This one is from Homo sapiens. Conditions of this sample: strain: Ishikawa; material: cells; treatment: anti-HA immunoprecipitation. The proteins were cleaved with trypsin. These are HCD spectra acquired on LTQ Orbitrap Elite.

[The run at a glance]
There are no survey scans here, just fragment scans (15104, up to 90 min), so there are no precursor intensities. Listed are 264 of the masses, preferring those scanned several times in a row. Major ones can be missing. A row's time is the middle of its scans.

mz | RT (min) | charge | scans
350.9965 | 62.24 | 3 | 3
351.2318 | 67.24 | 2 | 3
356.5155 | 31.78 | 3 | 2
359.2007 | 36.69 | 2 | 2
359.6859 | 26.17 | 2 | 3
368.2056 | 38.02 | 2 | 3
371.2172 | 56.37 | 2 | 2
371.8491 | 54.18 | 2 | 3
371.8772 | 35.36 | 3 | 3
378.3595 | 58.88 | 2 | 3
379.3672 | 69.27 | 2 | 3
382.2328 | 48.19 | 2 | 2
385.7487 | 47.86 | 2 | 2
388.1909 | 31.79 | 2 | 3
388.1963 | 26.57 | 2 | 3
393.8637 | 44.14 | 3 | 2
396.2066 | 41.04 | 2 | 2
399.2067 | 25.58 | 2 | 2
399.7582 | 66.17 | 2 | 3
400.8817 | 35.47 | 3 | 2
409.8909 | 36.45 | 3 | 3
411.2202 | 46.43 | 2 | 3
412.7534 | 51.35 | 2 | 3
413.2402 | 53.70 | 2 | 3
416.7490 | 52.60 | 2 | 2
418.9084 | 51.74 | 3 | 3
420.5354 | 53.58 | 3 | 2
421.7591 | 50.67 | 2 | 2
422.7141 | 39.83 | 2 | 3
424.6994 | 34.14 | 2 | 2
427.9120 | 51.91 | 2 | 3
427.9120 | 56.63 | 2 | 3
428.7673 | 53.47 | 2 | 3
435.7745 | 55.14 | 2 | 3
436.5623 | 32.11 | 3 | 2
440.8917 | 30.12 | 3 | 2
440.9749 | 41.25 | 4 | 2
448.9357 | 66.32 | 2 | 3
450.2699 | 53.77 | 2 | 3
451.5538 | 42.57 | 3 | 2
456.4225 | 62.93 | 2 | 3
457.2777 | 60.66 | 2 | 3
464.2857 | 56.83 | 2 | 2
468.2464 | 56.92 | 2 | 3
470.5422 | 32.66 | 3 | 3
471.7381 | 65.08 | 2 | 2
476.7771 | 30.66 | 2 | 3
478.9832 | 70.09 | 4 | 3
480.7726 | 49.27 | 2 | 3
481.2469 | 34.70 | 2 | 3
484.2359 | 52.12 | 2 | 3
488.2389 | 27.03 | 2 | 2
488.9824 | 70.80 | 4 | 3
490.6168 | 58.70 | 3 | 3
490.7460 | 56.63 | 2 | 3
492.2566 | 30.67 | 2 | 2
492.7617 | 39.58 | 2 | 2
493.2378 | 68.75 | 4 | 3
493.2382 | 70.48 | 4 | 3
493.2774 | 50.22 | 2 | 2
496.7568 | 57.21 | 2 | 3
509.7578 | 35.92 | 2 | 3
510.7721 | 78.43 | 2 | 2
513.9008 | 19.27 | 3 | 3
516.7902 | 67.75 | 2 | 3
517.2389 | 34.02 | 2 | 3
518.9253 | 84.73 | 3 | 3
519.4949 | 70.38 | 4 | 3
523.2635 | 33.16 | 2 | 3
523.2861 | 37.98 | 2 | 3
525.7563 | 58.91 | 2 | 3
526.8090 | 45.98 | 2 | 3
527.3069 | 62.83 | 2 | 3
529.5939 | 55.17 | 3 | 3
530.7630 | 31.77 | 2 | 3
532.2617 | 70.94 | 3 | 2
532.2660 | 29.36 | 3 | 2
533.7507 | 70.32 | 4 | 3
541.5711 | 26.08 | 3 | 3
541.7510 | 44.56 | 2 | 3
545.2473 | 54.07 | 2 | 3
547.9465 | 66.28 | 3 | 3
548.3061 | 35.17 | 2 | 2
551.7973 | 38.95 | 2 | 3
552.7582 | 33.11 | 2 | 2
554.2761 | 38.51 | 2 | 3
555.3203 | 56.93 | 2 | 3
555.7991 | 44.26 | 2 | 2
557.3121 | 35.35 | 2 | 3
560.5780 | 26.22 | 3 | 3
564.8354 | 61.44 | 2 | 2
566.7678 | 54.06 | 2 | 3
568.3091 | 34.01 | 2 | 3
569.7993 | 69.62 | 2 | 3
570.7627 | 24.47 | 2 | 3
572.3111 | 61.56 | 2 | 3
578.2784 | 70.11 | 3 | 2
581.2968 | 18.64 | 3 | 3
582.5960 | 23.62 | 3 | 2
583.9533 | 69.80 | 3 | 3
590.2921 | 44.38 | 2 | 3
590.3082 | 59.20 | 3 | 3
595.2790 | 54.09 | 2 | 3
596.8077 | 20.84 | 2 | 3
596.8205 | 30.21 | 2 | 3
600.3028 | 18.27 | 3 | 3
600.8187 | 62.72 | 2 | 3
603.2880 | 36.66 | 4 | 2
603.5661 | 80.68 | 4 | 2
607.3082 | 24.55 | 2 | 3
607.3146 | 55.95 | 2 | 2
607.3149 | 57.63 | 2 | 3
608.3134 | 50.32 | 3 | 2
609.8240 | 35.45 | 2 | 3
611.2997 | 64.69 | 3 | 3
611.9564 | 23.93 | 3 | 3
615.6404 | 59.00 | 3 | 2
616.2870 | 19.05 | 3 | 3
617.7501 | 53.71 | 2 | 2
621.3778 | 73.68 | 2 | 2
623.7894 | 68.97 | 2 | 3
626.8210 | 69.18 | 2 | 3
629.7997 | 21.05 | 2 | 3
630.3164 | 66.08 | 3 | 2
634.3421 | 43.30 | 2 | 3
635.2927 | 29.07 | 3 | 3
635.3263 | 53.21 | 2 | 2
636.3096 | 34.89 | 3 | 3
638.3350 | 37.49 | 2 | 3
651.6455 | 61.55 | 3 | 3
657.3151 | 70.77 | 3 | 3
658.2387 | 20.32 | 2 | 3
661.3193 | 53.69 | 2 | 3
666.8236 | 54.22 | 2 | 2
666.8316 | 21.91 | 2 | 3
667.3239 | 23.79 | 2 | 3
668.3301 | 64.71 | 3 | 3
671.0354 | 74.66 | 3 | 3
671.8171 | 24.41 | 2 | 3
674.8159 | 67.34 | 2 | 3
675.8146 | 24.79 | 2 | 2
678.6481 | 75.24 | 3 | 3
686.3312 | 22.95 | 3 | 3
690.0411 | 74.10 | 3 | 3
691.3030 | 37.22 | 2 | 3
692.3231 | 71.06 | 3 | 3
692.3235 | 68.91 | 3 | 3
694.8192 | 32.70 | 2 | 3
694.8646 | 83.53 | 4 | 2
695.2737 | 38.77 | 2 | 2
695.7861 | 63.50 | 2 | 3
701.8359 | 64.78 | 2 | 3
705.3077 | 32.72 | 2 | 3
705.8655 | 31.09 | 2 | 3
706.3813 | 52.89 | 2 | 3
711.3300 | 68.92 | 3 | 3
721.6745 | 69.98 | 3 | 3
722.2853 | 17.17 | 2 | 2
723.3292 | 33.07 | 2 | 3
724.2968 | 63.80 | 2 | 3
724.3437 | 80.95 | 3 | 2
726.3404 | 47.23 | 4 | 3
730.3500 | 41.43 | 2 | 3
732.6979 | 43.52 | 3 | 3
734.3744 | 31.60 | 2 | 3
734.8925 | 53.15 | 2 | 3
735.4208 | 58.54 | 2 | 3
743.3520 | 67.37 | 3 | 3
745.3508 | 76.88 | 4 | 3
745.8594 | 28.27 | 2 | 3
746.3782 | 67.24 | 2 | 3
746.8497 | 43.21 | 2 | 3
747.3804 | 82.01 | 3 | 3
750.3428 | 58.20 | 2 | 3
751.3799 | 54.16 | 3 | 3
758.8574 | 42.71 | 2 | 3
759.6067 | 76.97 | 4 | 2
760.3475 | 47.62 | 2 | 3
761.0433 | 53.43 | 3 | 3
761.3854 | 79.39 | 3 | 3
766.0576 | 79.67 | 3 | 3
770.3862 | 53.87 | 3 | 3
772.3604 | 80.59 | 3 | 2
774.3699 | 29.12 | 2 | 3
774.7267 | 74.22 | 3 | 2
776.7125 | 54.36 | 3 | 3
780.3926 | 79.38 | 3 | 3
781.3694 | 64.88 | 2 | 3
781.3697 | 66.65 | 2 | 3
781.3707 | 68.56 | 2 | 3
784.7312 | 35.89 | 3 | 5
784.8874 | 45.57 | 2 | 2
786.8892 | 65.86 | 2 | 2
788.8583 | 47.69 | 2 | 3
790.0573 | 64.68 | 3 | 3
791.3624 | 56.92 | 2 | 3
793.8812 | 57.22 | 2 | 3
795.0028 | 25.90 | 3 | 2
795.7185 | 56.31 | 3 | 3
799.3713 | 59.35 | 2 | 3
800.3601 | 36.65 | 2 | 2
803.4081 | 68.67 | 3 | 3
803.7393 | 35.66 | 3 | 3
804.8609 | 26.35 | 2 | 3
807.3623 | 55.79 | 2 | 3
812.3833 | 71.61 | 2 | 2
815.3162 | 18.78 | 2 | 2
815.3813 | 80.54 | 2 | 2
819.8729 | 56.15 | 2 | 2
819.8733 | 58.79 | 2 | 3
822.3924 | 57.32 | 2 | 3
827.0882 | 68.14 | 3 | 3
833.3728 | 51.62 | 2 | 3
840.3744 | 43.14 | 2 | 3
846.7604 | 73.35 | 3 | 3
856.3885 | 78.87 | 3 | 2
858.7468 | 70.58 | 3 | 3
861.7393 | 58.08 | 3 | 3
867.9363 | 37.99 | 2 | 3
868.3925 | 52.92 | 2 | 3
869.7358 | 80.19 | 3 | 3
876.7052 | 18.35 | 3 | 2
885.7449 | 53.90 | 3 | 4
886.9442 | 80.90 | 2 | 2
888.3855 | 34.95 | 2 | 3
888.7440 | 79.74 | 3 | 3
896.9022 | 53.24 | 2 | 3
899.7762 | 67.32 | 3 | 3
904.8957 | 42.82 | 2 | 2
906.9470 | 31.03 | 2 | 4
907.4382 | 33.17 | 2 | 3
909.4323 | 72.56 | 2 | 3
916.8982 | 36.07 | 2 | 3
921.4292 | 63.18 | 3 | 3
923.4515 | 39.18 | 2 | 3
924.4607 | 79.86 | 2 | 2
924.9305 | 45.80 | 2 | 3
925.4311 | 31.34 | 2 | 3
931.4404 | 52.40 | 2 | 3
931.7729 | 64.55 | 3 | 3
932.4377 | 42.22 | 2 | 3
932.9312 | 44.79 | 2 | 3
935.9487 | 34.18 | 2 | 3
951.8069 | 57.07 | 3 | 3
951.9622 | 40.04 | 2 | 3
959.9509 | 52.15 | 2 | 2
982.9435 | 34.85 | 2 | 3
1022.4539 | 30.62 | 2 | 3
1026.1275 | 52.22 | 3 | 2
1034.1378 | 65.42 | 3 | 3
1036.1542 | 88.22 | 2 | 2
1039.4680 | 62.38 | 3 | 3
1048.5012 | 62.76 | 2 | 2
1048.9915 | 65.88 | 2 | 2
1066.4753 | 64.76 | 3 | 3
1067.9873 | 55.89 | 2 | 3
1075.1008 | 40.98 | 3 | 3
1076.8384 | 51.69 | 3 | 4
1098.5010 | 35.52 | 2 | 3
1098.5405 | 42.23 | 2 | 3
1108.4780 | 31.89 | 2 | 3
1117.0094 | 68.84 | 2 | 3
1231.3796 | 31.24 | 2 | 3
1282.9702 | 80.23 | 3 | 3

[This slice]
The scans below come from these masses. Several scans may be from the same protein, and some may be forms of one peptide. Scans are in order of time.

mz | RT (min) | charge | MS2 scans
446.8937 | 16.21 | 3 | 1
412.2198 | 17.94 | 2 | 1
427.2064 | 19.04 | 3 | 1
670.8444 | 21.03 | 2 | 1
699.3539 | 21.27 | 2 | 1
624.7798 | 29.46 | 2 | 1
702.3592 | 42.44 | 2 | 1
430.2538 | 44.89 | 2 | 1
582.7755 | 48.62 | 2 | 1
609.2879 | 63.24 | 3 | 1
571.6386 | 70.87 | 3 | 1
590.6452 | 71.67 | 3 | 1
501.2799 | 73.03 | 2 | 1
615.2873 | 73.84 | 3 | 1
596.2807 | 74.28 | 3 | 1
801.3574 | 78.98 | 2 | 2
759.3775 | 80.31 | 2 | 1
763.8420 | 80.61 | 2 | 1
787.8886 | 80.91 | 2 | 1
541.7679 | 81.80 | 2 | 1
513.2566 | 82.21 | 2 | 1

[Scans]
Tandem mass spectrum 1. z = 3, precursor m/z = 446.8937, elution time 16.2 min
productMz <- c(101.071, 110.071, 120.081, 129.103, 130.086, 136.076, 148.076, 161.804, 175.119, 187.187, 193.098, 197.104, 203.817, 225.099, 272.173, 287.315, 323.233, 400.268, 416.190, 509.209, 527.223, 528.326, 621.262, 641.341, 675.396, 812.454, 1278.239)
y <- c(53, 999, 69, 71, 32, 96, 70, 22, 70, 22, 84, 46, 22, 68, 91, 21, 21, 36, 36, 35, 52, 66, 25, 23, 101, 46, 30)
Identified fragments: 175.119 -> y(1) +R, 272.173 -> y(2) +P, 400.268 -> y(3) +K, 528.326 -> y(4) +Q, 675.396 -> y(5) +F, 812.454 -> y(6) +H, 225.099 -> b(2) +HS, 527.223 -> b(5) +SSQ, 509.209 -> b(5)-H2O, 197.104 -> a(2), 101.071 -> immonium Q, 110.071 -> immonium H, 120.081 -> immonium F
Candidates, best first:
1. HSSSQHFQKPR, probability 0.99
From: Unconventional myosin-Vb (MYO5B, Q9ULV0)

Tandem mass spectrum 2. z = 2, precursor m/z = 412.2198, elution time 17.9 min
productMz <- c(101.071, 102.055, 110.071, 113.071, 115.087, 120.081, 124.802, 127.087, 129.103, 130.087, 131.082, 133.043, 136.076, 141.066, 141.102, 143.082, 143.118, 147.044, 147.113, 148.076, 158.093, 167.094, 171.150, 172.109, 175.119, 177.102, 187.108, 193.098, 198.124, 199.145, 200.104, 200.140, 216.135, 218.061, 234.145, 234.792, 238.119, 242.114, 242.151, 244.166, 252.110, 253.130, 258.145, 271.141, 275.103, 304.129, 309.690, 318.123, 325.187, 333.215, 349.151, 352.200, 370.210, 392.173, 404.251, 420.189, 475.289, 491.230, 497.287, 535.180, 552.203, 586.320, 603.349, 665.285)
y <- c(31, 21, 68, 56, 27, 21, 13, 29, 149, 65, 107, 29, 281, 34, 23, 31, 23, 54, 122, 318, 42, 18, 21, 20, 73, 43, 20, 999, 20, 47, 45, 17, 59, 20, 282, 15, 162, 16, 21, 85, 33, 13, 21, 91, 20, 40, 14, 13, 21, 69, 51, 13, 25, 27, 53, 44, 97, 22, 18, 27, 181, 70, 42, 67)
Identified fragments: 147.113 -> y(1) +K, 234.145 -> y(2) +S, 333.215 -> y(3) +V, 404.251 -> y(4) +A, 475.289 -> y(5) +A, 603.349 -> y(6) +Q, 349.151 -> b(2) +(cam)-YQ, 420.189 -> b(3) +A, 491.230 -> b(4) +A, 129.103 -> y(1)-H2O, 130.087 -> y(1)-NH3, 216.135 -> y(2)-H2O, 586.320 -> y(6)-NH3, 193.098 -> a(1), 115.087 -> int(AA-CO), 143.082 -> int(AA), 172.109 -> int(QA-CO), 187.108 -> int(VS), 200.104 -> int(QA), 242.151 -> int(AAV), 258.145 -> int(AVS), 271.141 -> int(QAA), 370.210 -> int(QAAV), 101.071 -> immonium Q, 136.076 -> immonium Y
Candidates, best first:
1. (cam)-YQAAVSK, probability 0.90
From: LIM domain and actin-binding protein 1 (LIMA1, Q9UHB6)

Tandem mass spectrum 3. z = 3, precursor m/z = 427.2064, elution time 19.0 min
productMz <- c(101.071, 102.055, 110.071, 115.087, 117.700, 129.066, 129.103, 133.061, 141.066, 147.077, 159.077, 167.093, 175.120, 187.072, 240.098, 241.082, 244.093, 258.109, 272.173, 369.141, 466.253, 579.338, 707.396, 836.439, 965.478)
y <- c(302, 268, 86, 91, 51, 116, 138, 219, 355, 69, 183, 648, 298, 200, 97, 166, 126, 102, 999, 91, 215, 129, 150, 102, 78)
Identified fragments: 175.120 -> y(1) +R, 272.173 -> y(2) +P, 466.253 -> y(3) +H(cam), 579.338 -> y(4) +I, 707.396 -> y(5) +Q, 836.439 -> y(6) +E, 965.478 -> y(7) +E, 187.072 -> b(2) +AD, 159.077 -> a(2), 240.098 -> int(QE-H2O), 244.093 -> int(DQ), 258.109 -> int(QE), 101.071 -> immonium Q, 102.055 -> immonium E, 110.071 -> immonium H
Candidates, best first:
1. ADQEEQIH(cam)PR, probability 0.90
From: LIM domain and actin-binding protein 1 (LIMA1, Q9UHB6)

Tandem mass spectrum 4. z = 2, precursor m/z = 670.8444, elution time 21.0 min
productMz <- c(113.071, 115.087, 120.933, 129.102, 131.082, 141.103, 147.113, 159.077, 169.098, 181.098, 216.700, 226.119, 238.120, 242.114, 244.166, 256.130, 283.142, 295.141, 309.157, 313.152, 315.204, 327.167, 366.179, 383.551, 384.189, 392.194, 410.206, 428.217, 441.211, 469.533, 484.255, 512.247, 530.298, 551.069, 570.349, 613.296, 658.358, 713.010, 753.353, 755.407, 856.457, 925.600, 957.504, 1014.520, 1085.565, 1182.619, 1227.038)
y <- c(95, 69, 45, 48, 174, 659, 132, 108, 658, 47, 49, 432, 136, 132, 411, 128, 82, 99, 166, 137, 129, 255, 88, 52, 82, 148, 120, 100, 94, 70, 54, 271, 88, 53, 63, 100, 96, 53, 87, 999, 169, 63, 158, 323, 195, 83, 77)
Identified fragments: 147.113 -> y(1) +K, 244.166 -> y(2) +P, 315.204 -> y(3) +A, 530.298 -> y(5) +SQ, 658.358 -> y(7) +GA, 755.407 -> y(8) +P, 856.457 -> y(9) +T, 957.504 -> y(10) +T, 1014.520 -> y(11) +G, 1085.565 -> y(12) +A, 1182.619 -> y(13) +P, 159.077 -> b(2) +GT, 256.130 -> b(3) +P, 327.167 -> b(4) +A, 384.189 -> b(5) +G, 129.102 -> y(1)-H2O, 238.120 -> b(3)-H2O, 309.157 -> b(4)-H2O, 366.179 -> b(5)-H2O, 131.082 -> a(2), 141.103 -> int(PA-CO), 169.098 -> int(PA), 226.119 -> int(PAG), 313.152 -> int(PGAS), 428.217 -> int(PAGTT), 441.211 -> int(PGASQ), 512.247 -> int(PGASQA)
Candidates, best first:
1. GTPAGTTPGASQAPK, probability 0.99
From: Mitotic interactor and substrate of PLK1 (MISP, Q8IVT2)

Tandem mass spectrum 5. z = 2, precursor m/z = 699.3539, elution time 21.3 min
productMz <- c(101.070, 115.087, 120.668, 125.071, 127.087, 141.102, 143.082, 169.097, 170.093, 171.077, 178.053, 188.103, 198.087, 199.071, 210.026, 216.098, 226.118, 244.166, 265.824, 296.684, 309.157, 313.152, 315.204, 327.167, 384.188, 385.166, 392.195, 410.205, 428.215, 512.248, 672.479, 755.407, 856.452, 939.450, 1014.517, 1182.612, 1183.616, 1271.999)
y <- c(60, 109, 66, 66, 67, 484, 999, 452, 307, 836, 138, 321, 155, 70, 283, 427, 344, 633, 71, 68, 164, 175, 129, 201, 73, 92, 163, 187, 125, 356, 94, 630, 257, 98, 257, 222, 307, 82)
Compared with scan 4, the neutral mass is about 57.02 Da heavier. The peaks in common include scan 4's y(2), y(3), y(8), y(9), y(11) and y(13). Shifted by that mass: that scan's b(2) to 216.098, b(3) to 313.152, b(4) to 384.188.
Identified fragments: 244.166 -> y(2) +PK, 315.204 -> y(3) +A, 755.407 -> y(8), 856.452 -> y(9) +T, 1014.517 -> y(11) +GT, 1182.612 -> y(13) +PA, 216.098 -> b(2) +(cam)-GT, 313.152 -> b(3) +P, 384.188 -> b(4) +A, 198.087 -> b(2)-H2O, 188.103 -> a(2), 226.118 -> int(PAG), 327.167 -> int(TPAG), 428.215 -> int(PAGTT), 512.248 -> int(PGASQA), 101.070 -> immonium Q, 1183.616 -> y(13) iso1
Candidates, best first:
1. (cam)-GTPAGTTPGASQAPK, probability 0.75
From: Mitotic interactor and substrate of PLK1 (MISP, Q8IVT2), if the peptide is right

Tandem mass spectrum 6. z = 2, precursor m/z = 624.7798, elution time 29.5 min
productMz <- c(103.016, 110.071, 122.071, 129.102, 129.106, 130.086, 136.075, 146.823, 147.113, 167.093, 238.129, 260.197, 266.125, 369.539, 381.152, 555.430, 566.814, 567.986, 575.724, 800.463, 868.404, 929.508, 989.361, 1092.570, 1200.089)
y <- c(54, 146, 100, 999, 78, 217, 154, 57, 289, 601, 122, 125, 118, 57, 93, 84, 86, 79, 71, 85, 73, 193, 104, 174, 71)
Identified fragments: 147.113 -> y(1) +K, 260.197 -> y(2) +L, 868.404 -> y(7), 266.125 -> b(2) +(cam)-HA, 381.152 -> b(3) +D, 989.361 -> b(8), 129.102 -> y(1)-H2O, 130.086 -> y(1)-NH3, 167.093 -> a(1), 238.129 -> a(2), 110.071 -> immonium H, 136.075 -> immonium Y
Candidates, best first:
1. (cam)-HADYTNDDLK, probability 0.35
2. H(cam)ADYTNDDLK, probability 0.05
From: Unconventional myosin-Vb (MYO5B, Q9ULV0), if the peptide is right

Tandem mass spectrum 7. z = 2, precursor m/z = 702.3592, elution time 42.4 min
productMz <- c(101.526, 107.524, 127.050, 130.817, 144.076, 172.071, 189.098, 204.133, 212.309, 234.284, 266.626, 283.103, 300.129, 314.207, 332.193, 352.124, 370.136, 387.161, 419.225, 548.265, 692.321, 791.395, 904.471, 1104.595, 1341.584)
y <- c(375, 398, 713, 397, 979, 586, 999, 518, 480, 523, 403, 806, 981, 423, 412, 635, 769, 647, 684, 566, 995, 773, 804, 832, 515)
Identified fragments: 204.133 -> y(2) +GK, 332.193 -> y(4) +GA, 419.225 -> y(5) +S, 548.265 -> y(6) +E, 692.321 -> y(8) +SG, 791.395 -> y(9) +V, 904.471 -> y(10) +I, 1104.595 -> y(12) +SI, 172.071 -> b(1) +(cam)-N, 300.129 -> b(2) +Q, 387.161 -> b(3) +S, 283.103 -> b(2)-NH3, 370.136 -> b(3)-NH3, 144.076 -> a(1), 314.207 -> int(SII)
Candidates, best first:
1. (cam)-NQSIIVSGESGAGK, probability 0.60
From: Unconventional myosin-Vb (MYO5B, Q9ULV0) (or a close relative), if the peptide is right

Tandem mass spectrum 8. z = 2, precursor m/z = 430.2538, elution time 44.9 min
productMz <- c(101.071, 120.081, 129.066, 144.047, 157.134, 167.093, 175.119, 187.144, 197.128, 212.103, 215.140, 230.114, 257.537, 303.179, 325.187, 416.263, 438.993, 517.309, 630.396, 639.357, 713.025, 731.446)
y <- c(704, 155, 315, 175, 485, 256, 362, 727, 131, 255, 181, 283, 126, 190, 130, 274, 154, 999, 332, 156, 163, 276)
Identified fragments: 175.119 -> y(1) +R, 303.179 -> y(2) +Q, 416.263 -> y(3) +L, 517.309 -> y(4) +T, 630.396 -> y(5) +L, 731.446 -> y(6) +T, 129.066 -> b(2) +GA, 230.114 -> b(3) +T, 212.103 -> b(3)-H2O, 325.187 -> b(4)-H2O, 101.071 -> a(2), 187.144 -> int(TL-CO), 197.128 -> int(TL-H2O), 215.140 -> int(TL)
Candidates, best first:
1. GATLTLQR, probability 0.99
From: Unconventional myosin-Vb (MYO5B, Q9ULV0)

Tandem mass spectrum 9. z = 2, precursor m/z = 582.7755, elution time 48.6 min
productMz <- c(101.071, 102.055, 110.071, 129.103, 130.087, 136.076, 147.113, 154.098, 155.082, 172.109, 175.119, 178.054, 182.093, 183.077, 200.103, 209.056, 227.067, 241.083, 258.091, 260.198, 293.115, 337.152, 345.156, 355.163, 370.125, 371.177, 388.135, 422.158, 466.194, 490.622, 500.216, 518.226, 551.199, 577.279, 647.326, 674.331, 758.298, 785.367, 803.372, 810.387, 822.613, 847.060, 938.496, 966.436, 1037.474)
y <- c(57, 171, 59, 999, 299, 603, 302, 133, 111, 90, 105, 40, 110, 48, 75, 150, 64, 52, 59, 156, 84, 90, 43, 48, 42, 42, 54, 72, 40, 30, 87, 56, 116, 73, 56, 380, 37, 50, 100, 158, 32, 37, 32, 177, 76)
Identified fragments: no assignments
Candidates, best first: unassigned

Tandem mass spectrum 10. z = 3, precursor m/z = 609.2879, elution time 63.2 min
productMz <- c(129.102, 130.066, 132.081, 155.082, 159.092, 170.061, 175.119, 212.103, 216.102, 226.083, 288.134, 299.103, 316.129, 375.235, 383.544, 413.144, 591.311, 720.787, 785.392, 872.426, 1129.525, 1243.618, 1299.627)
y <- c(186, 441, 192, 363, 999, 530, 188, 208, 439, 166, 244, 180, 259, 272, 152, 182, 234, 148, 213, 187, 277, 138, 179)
Identified fragments: 175.119 -> y(1) +R, 375.235 -> y(3) +SL, 591.311 -> y(5) +TD, 785.392 -> y(6) +H(cam), 872.426 -> y(7) +S, 1129.525 -> y(10) +GAE, 1299.627 -> y(12) +GL, 316.129 -> b(2) +WE, 413.144 -> b(3)-NH3, 288.134 -> a(2), 155.082 -> int(PG), 212.103 -> int(NP), 159.092 -> immonium W
Candidates, best first:
1. WENPGLGAESH(cam)TDSLR, probability 0.75
From: LIM domain and actin-binding protein 1 (LIMA1, Q9UHB6), if the peptide is right

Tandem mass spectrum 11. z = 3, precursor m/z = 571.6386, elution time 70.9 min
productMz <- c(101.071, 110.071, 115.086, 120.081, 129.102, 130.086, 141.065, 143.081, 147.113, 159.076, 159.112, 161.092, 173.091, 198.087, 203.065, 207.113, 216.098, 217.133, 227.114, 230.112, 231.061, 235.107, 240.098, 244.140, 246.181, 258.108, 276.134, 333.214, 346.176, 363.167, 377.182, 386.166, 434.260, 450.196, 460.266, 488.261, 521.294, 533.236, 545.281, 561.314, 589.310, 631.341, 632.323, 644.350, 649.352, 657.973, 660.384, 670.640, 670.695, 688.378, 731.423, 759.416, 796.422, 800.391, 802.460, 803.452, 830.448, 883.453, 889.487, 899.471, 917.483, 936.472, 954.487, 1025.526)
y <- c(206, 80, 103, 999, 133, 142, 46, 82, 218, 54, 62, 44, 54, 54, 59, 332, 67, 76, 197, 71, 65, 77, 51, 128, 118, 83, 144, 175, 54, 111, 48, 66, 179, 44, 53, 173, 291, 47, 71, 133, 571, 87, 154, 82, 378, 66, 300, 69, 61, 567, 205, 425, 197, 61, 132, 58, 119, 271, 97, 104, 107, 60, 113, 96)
Identified fragments: 147.113 -> y(1) +K, 246.181 -> y(2) +V, 333.214 -> y(3) +S, 434.260 -> y(4) +T, 521.294 -> y(5) +S, 649.352 -> y(6) +Q, 796.422 -> y(7) +F, 883.453 -> y(8) +S, 954.487 -> y(9) +A, 1025.526 -> y(10) +A, 244.140 -> b(2) +SR, 488.261 -> b(4) +PF, 589.310 -> b(5) +T, 688.378 -> b(6) +V, 759.416 -> b(7) +A, 830.448 -> b(8) +A, 917.483 -> b(9) +S, 129.102 -> y(1)-H2O, 130.086 -> y(1)-NH3, 631.341 -> y(6)-H2O, 632.323 -> y(6)-NH3, 936.472 -> y(9)-H2O, 227.114 -> b(2)-NH3, 899.471 -> b(9)-H2O, 460.266 -> a(4), 561.314 -> a(5), 660.384 -> a(6), 731.423 -> a(7), 802.460 -> a(8), 889.487 -> a(9), 115.086 -> int(AA-CO), 141.065 -> int(AS-H2O), 143.081 -> int(AA), 159.076 -> int(AS), 198.087 -> int(QS-H2O), 207.113 -> int(SF-CO), 216.098 -> int(QS), 230.112 -> int(AAS), 235.107 -> int(SF), 276.134 -> int(FQ), 346.176 -> int(PFT), 363.167 -> int(SFQ), 377.182 -> int(AASF), 450.196 -> int(SFQS), 101.071 -> immonium Q, 120.081 -> immonium F
Candidates, best first:
1. SRPFTVAASFQSTSVK, probability 0.99
From: LIM domain and actin-binding protein 1 (LIMA1, Q9UHB6)

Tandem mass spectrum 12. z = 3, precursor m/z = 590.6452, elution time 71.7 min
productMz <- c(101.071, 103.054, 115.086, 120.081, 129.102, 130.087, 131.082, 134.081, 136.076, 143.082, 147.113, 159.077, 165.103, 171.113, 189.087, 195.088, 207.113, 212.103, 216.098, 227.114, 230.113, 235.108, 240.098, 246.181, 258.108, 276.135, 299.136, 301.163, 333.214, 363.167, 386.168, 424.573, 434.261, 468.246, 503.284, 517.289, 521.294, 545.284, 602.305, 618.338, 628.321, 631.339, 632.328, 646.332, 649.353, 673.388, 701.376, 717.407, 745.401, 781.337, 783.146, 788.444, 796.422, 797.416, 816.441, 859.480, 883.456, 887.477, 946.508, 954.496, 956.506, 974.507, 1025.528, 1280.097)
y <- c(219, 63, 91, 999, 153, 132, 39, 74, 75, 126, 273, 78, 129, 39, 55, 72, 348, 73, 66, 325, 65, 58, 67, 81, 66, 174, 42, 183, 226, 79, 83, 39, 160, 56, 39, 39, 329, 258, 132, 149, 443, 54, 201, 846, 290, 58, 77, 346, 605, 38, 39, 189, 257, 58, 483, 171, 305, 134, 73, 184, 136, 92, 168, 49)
Relative to scan 11, this peptide measures about 57.02 Da heavier. Shared peaks include that scan's y(3), y(4), y(5), y(6), y(7), y(8), y(9) and y(10). Moved by the same mass: that scan's b(2) to 301.163, b(4) to 545.284, b(5) to 646.332, b(6) to 745.401, b(7) to 816.441.
Identified fragments: 147.113 -> y(1) +K, 246.181 -> y(2) +V, 333.214 -> y(3) +S, 434.261 -> y(4) +T, 521.294 -> y(5) +S, 649.353 -> y(6) +Q, 796.422 -> y(7) +F, 883.456 -> y(8) +S, 954.496 -> y(9) +A, 1025.528 -> y(10) +A, 301.163 -> b(2) +(cam)-SR, 545.284 -> b(4) +PF, 646.332 -> b(5) +T, 745.401 -> b(6) +V, 816.441 -> b(7) +A, 887.477 -> b(8) +A, 974.507 -> b(9) +S, 129.102 -> y(1)-H2O, 130.087 -> y(1)-NH3, 503.284 -> y(5)-H2O, 631.339 -> y(6)-H2O, 632.328 -> y(6)-NH3, 628.321 -> b(5)-H2O, 956.506 -> b(9)-H2O, 517.289 -> a(4), 618.338 -> a(5), 717.407 -> a(6), 788.444 -> a(7), 859.480 -> a(8), 946.508 -> a(9), 115.086 -> int(AA-CO), 131.082 -> int(AS-CO), 143.082 -> int(AA), 159.077 -> int(AS), 171.113 -> int(VA), 189.087 -> int(ST), 207.113 -> int(SF-CO), 212.103 -> int(AAS-H2O), 216.098 -> int(QS), 230.113 -> int(AAS), 235.108 -> int(SF), 276.135 -> int(FQ), 363.167 -> int(SFQ), 101.071 -> immonium Q, 120.081 -> immonium F
Candidates, best first:
1. (cam)-SRPFTVAASFQSTSVK, probability 0.75
From: LIM domain and actin-binding protein 1 (LIMA1, Q9UHB6), if the peptide is right

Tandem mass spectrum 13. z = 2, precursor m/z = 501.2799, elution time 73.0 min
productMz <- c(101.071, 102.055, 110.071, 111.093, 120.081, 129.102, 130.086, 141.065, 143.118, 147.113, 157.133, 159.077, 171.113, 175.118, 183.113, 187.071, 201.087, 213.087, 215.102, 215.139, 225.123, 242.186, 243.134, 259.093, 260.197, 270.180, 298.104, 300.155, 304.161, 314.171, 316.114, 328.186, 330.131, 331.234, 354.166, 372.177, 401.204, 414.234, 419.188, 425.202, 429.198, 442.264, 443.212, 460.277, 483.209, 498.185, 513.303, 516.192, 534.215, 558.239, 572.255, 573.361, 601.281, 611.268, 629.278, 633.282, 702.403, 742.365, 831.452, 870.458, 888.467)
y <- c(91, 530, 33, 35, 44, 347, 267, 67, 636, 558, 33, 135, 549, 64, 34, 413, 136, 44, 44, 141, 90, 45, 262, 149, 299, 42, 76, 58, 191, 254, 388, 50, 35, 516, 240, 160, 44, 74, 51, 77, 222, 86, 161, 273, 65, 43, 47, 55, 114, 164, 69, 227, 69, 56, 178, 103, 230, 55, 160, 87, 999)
Identified fragments: 147.113 -> y(1) +K, 260.197 -> y(2) +L, 460.277 -> y(4) +AE, 573.361 -> y(5) +L, 702.403 -> y(6) +E, 187.071 -> b(2) +GE, 300.155 -> b(3) +L, 429.198 -> b(4) +E, 742.365 -> b(7) +LAE, 129.102 -> y(1)-H2O, 130.086 -> y(1)-NH3, 242.186 -> y(2)-H2O, 442.264 -> y(4)-H2O, 159.077 -> a(2), 401.204 -> a(4), 314.171 -> int(ELA), 354.166 -> int(ELE-H2O), 372.177 -> int(ELE), 443.212 -> int(ELAE), 102.055 -> immonium E
Candidates, best first:
1. GELELAELK, probability 0.98
From: Exonuclease V (EXO5, Q9H790)

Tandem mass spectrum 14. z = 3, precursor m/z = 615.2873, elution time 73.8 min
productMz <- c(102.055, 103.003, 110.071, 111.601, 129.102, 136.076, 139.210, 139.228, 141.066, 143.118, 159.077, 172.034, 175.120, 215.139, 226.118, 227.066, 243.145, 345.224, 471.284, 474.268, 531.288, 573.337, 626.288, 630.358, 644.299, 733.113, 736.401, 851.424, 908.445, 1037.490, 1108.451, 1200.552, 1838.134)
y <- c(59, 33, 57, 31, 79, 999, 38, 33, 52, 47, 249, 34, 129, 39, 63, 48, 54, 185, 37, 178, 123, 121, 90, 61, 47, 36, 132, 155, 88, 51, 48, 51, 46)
Identified fragments: 175.120 -> y(1) +R, 345.224 -> y(3) +GL, 474.268 -> y(4) +E, 573.337 -> y(5) +V, 736.401 -> y(6) +Y, 851.424 -> y(7) +D, 1037.490 -> y(8) +E(cam), 1200.552 -> y(9) +Y, 243.145 -> b(2) +NK, 644.299 -> b(6), 1108.451 -> b(9) +YE(cam)D, 226.118 -> b(2)-NH3, 626.288 -> b(6)-H2O, 141.066 -> int(GT-H2O), 159.077 -> int(GT), 102.055 -> immonium E, 136.076 -> immonium Y
Candidates, best first:
1. NKDQGTYE(cam)DYVEGLR, probability 0.45
2. NKDQGTYED(cam)YVEGLR, probability 0.30
From: Myosin light polypeptide 6 (MYL6, P60660), if the peptide is right

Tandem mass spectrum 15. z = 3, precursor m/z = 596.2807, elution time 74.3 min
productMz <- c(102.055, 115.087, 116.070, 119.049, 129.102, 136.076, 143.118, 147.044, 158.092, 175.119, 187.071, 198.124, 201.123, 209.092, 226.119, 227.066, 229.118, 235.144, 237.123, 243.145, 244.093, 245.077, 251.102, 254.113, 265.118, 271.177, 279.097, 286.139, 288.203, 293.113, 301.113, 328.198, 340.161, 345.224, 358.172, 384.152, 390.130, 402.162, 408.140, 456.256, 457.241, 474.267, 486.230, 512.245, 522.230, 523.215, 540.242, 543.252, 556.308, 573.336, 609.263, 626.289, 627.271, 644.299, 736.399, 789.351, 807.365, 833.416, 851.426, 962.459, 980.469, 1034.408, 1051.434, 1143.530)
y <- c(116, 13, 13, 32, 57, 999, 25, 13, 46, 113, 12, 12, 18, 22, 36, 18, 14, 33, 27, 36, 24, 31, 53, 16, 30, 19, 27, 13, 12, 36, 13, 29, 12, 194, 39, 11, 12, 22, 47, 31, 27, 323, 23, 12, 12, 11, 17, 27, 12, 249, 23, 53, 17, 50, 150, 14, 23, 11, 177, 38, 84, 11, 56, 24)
Identified fragments: 175.119 -> y(1) +R, 288.203 -> y(2) +L, 345.224 -> y(3) +G, 474.267 -> y(4) +E, 573.336 -> y(5) +V, 736.399 -> y(6) +Y, 851.426 -> y(7) +D, 980.469 -> y(8) +E, 1143.530 -> y(9) +Y, 243.145 -> b(2) +NK, 358.172 -> b(3) +D, 486.230 -> b(4) +Q, 543.252 -> b(5) +G, 644.299 -> b(6) +T, 807.365 -> b(7) +Y, 1051.434 -> b(9) +ED, 158.092 -> y(1)-NH3, 271.177 -> y(2)-NH3, 328.198 -> y(3)-NH3, 456.256 -> y(4)-H2O, 457.241 -> y(4)-NH3, 556.308 -> y(5)-NH3, 833.416 -> y(7)-H2O, 962.459 -> y(8)-H2O, 226.119 -> b(2)-NH3, 340.161 -> b(3)-H2O, 626.289 -> b(6)-H2O, 627.271 -> b(6)-NH3, 789.351 -> b(7)-H2O, 1034.408 -> b(9)-NH3, 187.071 -> int(EG), 201.123 -> int(VE-CO), 227.066 -> int(ED-H2O), 229.118 -> int(VE), 237.123 -> int(TY-CO), 244.093 -> int(DQ), 245.077 -> int(ED), 251.102 -> int(DY-CO), 265.118 -> int(TY), 279.097 -> int(DY), 286.139 -> int(VEG), 293.113 -> int(YE), 301.113 -> int(DQG), 390.130 -> int(YED-H2O), 402.162 -> int(DQGT), 408.140 -> int(YED), 102.055 -> immonium E, 136.076 -> immonium Y
Candidates, best first:
1. NKDQGTYEDYVEGLR, probability 0.98
From: Myosin light polypeptide 6 (MYL6, P60660)

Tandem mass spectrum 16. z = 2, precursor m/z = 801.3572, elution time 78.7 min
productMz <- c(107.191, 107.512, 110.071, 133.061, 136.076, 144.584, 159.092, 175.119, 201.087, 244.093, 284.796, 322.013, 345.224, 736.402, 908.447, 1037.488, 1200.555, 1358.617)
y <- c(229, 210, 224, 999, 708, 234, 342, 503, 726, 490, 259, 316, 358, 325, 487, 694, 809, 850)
Relative to scan 15, this peptide measures about 185.12 Da lighter. The peaks in common include that scan's y(1), y(3) and y(6).
Identified fragments: 175.119 -> y(1) +R, 345.224 -> y(3) +GL, 736.402 -> y(6) +YVE, 908.447 -> y(7) +D(cam), 1037.488 -> y(8) +E, 1200.555 -> y(9) +Y, 1358.617 -> y(11) +GT, 244.093 -> b(2) +DQ, 136.076 -> immonium Y
Candidates, best first:
1. DQGTYED(cam)YVEGLR, probability 0.70
From: Myosin light polypeptide 6 (MYL6, P60660), if the peptide is right

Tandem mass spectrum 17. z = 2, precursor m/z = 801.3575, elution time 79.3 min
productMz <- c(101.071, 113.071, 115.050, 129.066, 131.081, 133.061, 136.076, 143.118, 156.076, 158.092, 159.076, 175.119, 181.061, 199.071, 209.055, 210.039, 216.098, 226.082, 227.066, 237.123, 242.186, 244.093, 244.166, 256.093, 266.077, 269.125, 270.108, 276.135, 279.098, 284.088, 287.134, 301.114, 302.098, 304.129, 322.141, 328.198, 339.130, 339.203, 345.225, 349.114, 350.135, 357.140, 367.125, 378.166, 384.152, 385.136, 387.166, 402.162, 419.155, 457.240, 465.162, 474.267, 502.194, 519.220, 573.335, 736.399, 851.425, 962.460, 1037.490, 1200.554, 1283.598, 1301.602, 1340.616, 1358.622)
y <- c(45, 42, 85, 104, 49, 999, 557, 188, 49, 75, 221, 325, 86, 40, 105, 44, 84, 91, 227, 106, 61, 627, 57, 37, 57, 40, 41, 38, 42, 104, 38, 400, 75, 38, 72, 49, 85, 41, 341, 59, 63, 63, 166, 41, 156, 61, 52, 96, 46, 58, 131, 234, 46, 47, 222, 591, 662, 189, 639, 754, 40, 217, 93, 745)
Compared with scan 15, the neutral mass is about 185.12 Da lighter. The peaks in common include that scan's y(1), y(3), y(4), y(5), y(6) and y(7). Moved by the same mass: scan 15's b(4) to 301.114 (b(3) here).
Identified fragments: 175.119 -> y(1) +R, 345.225 -> y(3) +GL, 474.267 -> y(4) +E, 573.335 -> y(5) +V, 736.399 -> y(6) +Y, 851.425 -> y(7) +D, 1037.490 -> y(8) +E(cam), 1200.554 -> y(9) +Y, 1301.602 -> y(10) +T, 1358.622 -> y(11) +G, 244.093 -> b(2) +DQ, 301.114 -> b(3) +G, 402.162 -> b(4) +T, 158.092 -> y(1)-NH3, 328.198 -> y(3)-NH3, 457.240 -> y(4)-NH3, 1283.598 -> y(10)-H2O, 1340.616 -> y(11)-H2O, 226.082 -> b(2)-H2O, 227.066 -> b(2)-NH3, 284.088 -> b(3)-NH3, 384.152 -> b(4)-H2O, 385.136 -> b(4)-NH3, 216.098 -> a(2), 131.081 -> int(GT-CO), 159.076 -> int(GT), 269.125 -> int(QGT-H2O), 279.098 -> int(DY), 287.134 -> int(QGT), 302.098 -> int(E(cam)D), 304.129 -> int(GTY-H2O), 322.141 -> int(GTY), 350.135 -> int(YE(cam)), 378.166 -> int(DYV), 465.162 -> int(YE(cam)D), 101.071 -> immonium Q, 136.076 -> immonium Y
Candidates, best first:
1. DQGTYE(cam)DYVEGLR, probability 0.90
From: Myosin light polypeptide 6 (MYL6, P60660)

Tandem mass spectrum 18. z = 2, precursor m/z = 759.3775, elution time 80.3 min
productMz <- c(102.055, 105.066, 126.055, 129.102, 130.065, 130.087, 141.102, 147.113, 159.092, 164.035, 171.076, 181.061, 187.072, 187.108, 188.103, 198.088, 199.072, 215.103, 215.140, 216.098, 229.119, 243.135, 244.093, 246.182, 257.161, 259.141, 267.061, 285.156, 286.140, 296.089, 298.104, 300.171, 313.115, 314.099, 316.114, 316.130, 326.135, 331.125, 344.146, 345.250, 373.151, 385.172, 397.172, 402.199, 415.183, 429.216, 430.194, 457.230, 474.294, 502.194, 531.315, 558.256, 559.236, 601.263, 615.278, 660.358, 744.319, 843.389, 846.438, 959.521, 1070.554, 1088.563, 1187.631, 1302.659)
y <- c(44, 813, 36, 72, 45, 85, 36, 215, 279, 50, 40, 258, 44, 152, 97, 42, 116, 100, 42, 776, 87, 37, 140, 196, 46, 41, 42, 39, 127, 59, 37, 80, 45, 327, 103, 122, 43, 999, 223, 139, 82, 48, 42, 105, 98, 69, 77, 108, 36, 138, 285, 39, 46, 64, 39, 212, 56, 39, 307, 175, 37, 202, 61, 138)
Identified fragments: 147.113 -> y(1) +K, 246.182 -> y(2) +V, 345.250 -> y(3) +V, 474.294 -> y(4) +E, 531.315 -> y(5) +G, 660.358 -> y(6) +E, 846.438 -> y(7) +W, 959.521 -> y(8) +L, 1088.563 -> y(9) +E, 1187.631 -> y(10) +V, 1302.659 -> y(11) +D, 216.098 -> b(2) +SQ, 331.125 -> b(3) +D, 430.194 -> b(4) +V, 559.236 -> b(5) +E, 129.102 -> y(1)-H2O, 130.087 -> y(1)-NH3, 1070.554 -> y(9)-H2O, 198.088 -> b(2)-H2O, 199.072 -> b(2)-NH3, 313.115 -> b(3)-H2O, 314.099 -> b(3)-NH3, 188.103 -> a(2), 402.199 -> a(4), 187.072 -> int(EG), 187.108 -> int(DV-CO), 215.103 -> int(DV), 215.140 -> int(EL-CO), 229.119 -> int(VE), 243.135 -> int(EL), 244.093 -> int(QD), 286.140 -> int(GEV), 298.104 -> int(EGE-H2O), 300.171 -> int(LW), 316.114 -> int(EGE), 316.130 -> int(WE), 326.135 -> int(DVE-H2O), 344.146 -> int(DVE), 373.151 -> int(WEG), 415.183 -> int(EGEV), 429.216 -> int(ELW), 457.230 -> int(DVEL), 502.194 -> int(WEGE), 558.256 -> int(ELWE), 102.055 -> immonium E, 159.092 -> immonium W
Candidates, best first:
1. SQDVELWEGEVVK, probability 0.99
From: LIM domain and actin-binding protein 1 (LIMA1, Q9UHB6)

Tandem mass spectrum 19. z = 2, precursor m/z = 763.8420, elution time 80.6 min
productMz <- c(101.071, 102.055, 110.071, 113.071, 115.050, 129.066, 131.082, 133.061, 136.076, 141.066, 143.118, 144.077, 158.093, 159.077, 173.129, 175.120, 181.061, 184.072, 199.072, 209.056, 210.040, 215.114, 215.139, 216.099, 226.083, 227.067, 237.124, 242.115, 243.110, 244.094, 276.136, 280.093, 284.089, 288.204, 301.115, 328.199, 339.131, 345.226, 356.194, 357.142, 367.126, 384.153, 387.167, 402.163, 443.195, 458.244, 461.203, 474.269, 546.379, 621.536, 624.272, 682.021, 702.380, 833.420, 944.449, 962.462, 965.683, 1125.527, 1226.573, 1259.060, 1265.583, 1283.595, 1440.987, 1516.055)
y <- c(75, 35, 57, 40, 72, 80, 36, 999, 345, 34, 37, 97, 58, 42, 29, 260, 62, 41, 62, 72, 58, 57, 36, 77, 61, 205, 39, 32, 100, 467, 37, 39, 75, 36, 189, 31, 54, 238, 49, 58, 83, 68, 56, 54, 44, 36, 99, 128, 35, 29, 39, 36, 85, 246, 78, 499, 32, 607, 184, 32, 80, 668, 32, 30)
Compared with scan 17, this peptide measures about 75.03 Da lighter. Recurring here: scan 17's b(2), b(3), b(4), y(1), y(3) and y(4). Moved by the same mass: that scan's y(8) to 962.462, y(9) to 1125.527, y(10) to 1226.573, y(11) to 1283.595.
Identified fragments: 175.120 -> y(1) +R, 288.204 -> y(2) +L, 345.226 -> y(3) +G, 474.269 -> y(4) +E, 833.420 -> y(7) +D(-h2o)YV, 962.462 -> y(8) +E, 1125.527 -> y(9) +Y, 1226.573 -> y(10) +T, 1283.595 -> y(11) +G, 244.094 -> b(2) +DQ, 301.115 -> b(3) +G, 402.163 -> b(4) +T, 158.093 -> y(1)-NH3, 328.199 -> y(3)-NH3, 944.449 -> y(8)-H2O, 1265.583 -> y(11)-H2O, 226.083 -> b(2)-H2O, 227.067 -> b(2)-NH3, 284.089 -> b(3)-NH3, 384.153 -> b(4)-H2O, 216.099 -> a(2), 131.082 -> int(GT-CO), 141.066 -> int(GT-H2O), 159.077 -> int(GT), 101.071 -> immonium Q, 102.055 -> immonium E, 136.076 -> immonium Y
Candidates, best first:
1. DQGTYED(-h2o)YVEGLR, probability 0.85
From: Myosin light polypeptide 6 (MYL6, P60660)

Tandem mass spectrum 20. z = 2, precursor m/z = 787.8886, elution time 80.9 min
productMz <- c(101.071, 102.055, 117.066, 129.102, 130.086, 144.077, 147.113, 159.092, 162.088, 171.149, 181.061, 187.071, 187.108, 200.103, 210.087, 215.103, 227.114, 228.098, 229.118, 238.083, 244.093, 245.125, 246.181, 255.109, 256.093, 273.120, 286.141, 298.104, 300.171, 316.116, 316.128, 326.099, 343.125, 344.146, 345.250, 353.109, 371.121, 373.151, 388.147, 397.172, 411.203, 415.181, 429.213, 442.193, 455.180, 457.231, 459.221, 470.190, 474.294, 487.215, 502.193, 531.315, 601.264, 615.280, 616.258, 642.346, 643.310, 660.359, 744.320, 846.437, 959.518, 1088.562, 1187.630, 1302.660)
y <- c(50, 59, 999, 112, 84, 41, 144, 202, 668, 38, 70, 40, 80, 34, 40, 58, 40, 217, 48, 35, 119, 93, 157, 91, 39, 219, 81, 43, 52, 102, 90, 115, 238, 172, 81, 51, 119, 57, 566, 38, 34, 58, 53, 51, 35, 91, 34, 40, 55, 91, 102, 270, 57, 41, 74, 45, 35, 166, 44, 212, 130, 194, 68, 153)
Relative to scan 18, the neutral mass is about 57.02 Da heavier. The peaks in common include scan 18's y(4), y(5), y(6), y(7), y(8), y(9), y(10) and y(11). Moved by the same mass: that scan's b(2) to 273.120, b(3) to 388.147, b(4) to 487.215, b(5) to 616.258.
Identified fragments: 147.113 -> y(1) +K, 246.181 -> y(2) +V, 345.250 -> y(3) +V, 474.294 -> y(4) +E, 531.315 -> y(5) +G, 660.359 -> y(6) +E, 846.437 -> y(7) +W, 959.518 -> y(8) +L, 1088.562 -> y(9) +E, 1187.630 -> y(10) +V, 1302.660 -> y(11) +D, 273.120 -> b(2) +(cam)-SQ, 388.147 -> b(3) +D, 487.215 -> b(4) +V, 616.258 -> b(5) +E, 129.102 -> y(1)-H2O, 130.086 -> y(1)-NH3, 642.346 -> y(6)-H2O, 255.109 -> b(2)-H2O, 256.093 -> b(2)-NH3, 371.121 -> b(3)-NH3, 470.190 -> b(4)-NH3, 117.066 -> a(1), 245.125 -> a(2), 459.221 -> a(4), 187.071 -> int(EG), 187.108 -> int(DV-CO), 215.103 -> int(DV), 229.118 -> int(VE), 244.093 -> int(QD), 286.141 -> int(GEV), 298.104 -> int(EGE-H2O), 300.171 -> int(LW), 316.116 -> int(EGE), 316.128 -> int(WE), 344.146 -> int(DVE), 373.151 -> int(WEG), 411.203 -> int(ELW-H2O), 415.181 -> int(EGEV), 429.213 -> int(ELW), 457.231 -> int(DVEL), 502.193 -> int(WEGE), 101.071 -> immonium Q, 102.055 -> immonium E, 159.092 -> immonium W
Candidates, best first:
1. (cam)-SQDVELWEGEVVK, probability 0.65
From: LIM domain and actin-binding protein 1 (LIMA1, Q9UHB6), if the peptide is right

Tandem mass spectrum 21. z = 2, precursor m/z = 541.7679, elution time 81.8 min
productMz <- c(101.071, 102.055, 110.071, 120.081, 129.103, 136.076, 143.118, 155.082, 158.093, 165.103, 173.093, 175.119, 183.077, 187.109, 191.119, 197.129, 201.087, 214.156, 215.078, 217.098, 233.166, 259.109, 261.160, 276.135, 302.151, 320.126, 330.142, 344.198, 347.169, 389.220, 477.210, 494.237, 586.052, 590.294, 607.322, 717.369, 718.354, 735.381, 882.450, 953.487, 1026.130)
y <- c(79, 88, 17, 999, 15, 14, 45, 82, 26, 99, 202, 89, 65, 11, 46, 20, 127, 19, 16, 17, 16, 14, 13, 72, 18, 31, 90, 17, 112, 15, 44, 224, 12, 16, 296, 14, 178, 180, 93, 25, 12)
Identified fragments: 175.119 -> y(1) +R, 347.169 -> y(2) +D(cam), 494.237 -> y(3) +F, 607.322 -> y(4) +L, 735.381 -> y(5) +Q, 882.450 -> y(6) +F, 953.487 -> y(7) +A, 201.087 -> b(2) +EA, 158.093 -> y(1)-NH3, 477.210 -> y(3)-NH3, 590.294 -> y(4)-NH3, 717.369 -> y(5)-H2O, 183.077 -> b(2)-H2O, 330.142 -> b(3)-H2O, 718.354 -> b(6)-H2O, 102.055 -> a(1), 173.093 -> a(2), 233.166 -> int(LF-CO), 261.160 -> int(LF), 276.135 -> int(FQ), 320.126 -> int(FD(cam)), 389.220 -> int(FQL), 101.071 -> immonium Q, 120.081 -> immonium F
Candidates, best first:
1. EAFQLFD(cam)R, probability 0.90
From: Myosin light polypeptide 6 (MYL6, P60660)

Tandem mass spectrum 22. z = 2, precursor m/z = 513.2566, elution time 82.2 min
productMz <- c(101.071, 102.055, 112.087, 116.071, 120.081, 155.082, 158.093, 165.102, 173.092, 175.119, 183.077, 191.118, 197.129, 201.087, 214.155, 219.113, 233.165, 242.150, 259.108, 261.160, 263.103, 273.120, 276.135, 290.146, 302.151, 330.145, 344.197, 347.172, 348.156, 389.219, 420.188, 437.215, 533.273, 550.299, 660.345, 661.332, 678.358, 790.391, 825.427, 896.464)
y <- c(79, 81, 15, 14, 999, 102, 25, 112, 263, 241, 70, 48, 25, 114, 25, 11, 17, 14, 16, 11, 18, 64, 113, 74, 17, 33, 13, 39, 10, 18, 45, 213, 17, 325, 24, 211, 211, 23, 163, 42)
Against scan 21, the neutral mass is about 57.02 Da lighter. Recurring here: scan 21's b(2) and y(1). Moved by the same mass: scan 21's y(2) to 290.146, y(3) to 437.215, y(4) to 550.299, y(5) to 678.358, y(6) to 825.427.
Identified fragments: 175.119 -> y(1) +R, 290.146 -> y(2) +D, 437.215 -> y(3) +F, 550.299 -> y(4) +L, 678.358 -> y(5) +Q, 825.427 -> y(6) +F, 896.464 -> y(7) +A, 201.087 -> b(2) +EA, 348.156 -> b(3) +F, 158.093 -> y(1)-NH3, 273.120 -> y(2)-NH3, 420.188 -> y(3)-NH3, 533.273 -> y(4)-NH3, 660.345 -> y(5)-H2O, 661.332 -> y(5)-NH3, 183.077 -> b(2)-H2O, 330.145 -> b(3)-H2O, 102.055 -> a(1), 173.092 -> a(2), 191.118 -> int(AF-CO), 214.155 -> int(QL-CO), 219.113 -> int(AF), 233.165 -> int(LF-CO), 242.150 -> int(QL), 261.160 -> int(LF), 263.103 -> int(FD), 276.135 -> int(FQ), 347.172 -> int(AFQ), 389.219 -> int(FQL), 101.071 -> immonium Q, 112.087 -> immonium R-NH3, 120.081 -> immonium F
Candidates, best first:
1. EAFQLFDR, probability 0.99
From: Myosin light polypeptide 6 (MYL6, P60660)

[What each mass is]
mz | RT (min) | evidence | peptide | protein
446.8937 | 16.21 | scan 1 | HSSSQHFQKPR | MYO5B
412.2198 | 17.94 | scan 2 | (cam)-YQAAVSK | LIMA1
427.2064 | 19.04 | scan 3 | ADQEEQIH(cam)PR | LIMA1
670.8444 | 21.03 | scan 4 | GTPAGTTPGASQAPK | MISP
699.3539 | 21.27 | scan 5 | (cam)-GTPAGTTPGASQAPK (uncertain) | MISP, if the peptide is right
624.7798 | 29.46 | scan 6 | (cam)-HADYTNDDLK (only a guess) | MYO5B, if the peptide is right
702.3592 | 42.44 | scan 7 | (cam)-NQSIIVSGESGAGK (uncertain) | MYO5B (or a close relative), if the peptide is right
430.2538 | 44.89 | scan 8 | GATLTLQR | MYO5B
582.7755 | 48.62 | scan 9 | unlabelled | -
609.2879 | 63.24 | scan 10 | WENPGLGAESH(cam)TDSLR (uncertain) | LIMA1, if the peptide is right
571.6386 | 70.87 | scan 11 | SRPFTVAASFQSTSVK | LIMA1
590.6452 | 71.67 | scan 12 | (cam)-SRPFTVAASFQSTSVK (uncertain) | LIMA1, if the peptide is right
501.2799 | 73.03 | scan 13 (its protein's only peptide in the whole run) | GELELAELK | EXO5 (rests on one peptide)
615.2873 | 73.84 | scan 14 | NKDQGTYE(cam)DYVEGLR (only a guess) | MYL6, if the peptide is right
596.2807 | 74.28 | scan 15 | NKDQGTYEDYVEGLR | MYL6
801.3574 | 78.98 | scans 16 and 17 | DQGTYE(cam)DYVEGLR | MYL6
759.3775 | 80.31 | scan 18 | SQDVELWEGEVVK | LIMA1
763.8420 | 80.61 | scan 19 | DQGTYED(-h2o)YVEGLR | MYL6
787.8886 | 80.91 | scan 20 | (cam)-SQDVELWEGEVVK (uncertain) | LIMA1, if the peptide is right
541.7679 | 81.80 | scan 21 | EAFQLFD(cam)R | MYL6
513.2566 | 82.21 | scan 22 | EAFQLFDR | MYL6

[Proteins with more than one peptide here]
- Scans 1 and 8: 2 peptides of Unconventional myosin-Vb (MYO5B, Q9ULV0). These scans cover residues 532-542 and 789-796 of its 1848 residues. Scans 6 and 7 may belong here too.
- Scans 2, 3, 11 and 18: 4 peptides of LIM domain and actin-binding protein 1 (LIMA1, Q9UHB6). These scans cover residues 118-127, 274-280, 588-603 and 726-738 of its 759 residues. Scans 10, 12 and 20 may belong here too.
- Scans 15, 17, 19, 21 and 22: 3 peptides of Myosin light polypeptide 6 (MYL6, P60660). These scans cover residues 14-21 and 80-94 of its 151 residues. Scans 14 and 16 may belong here too.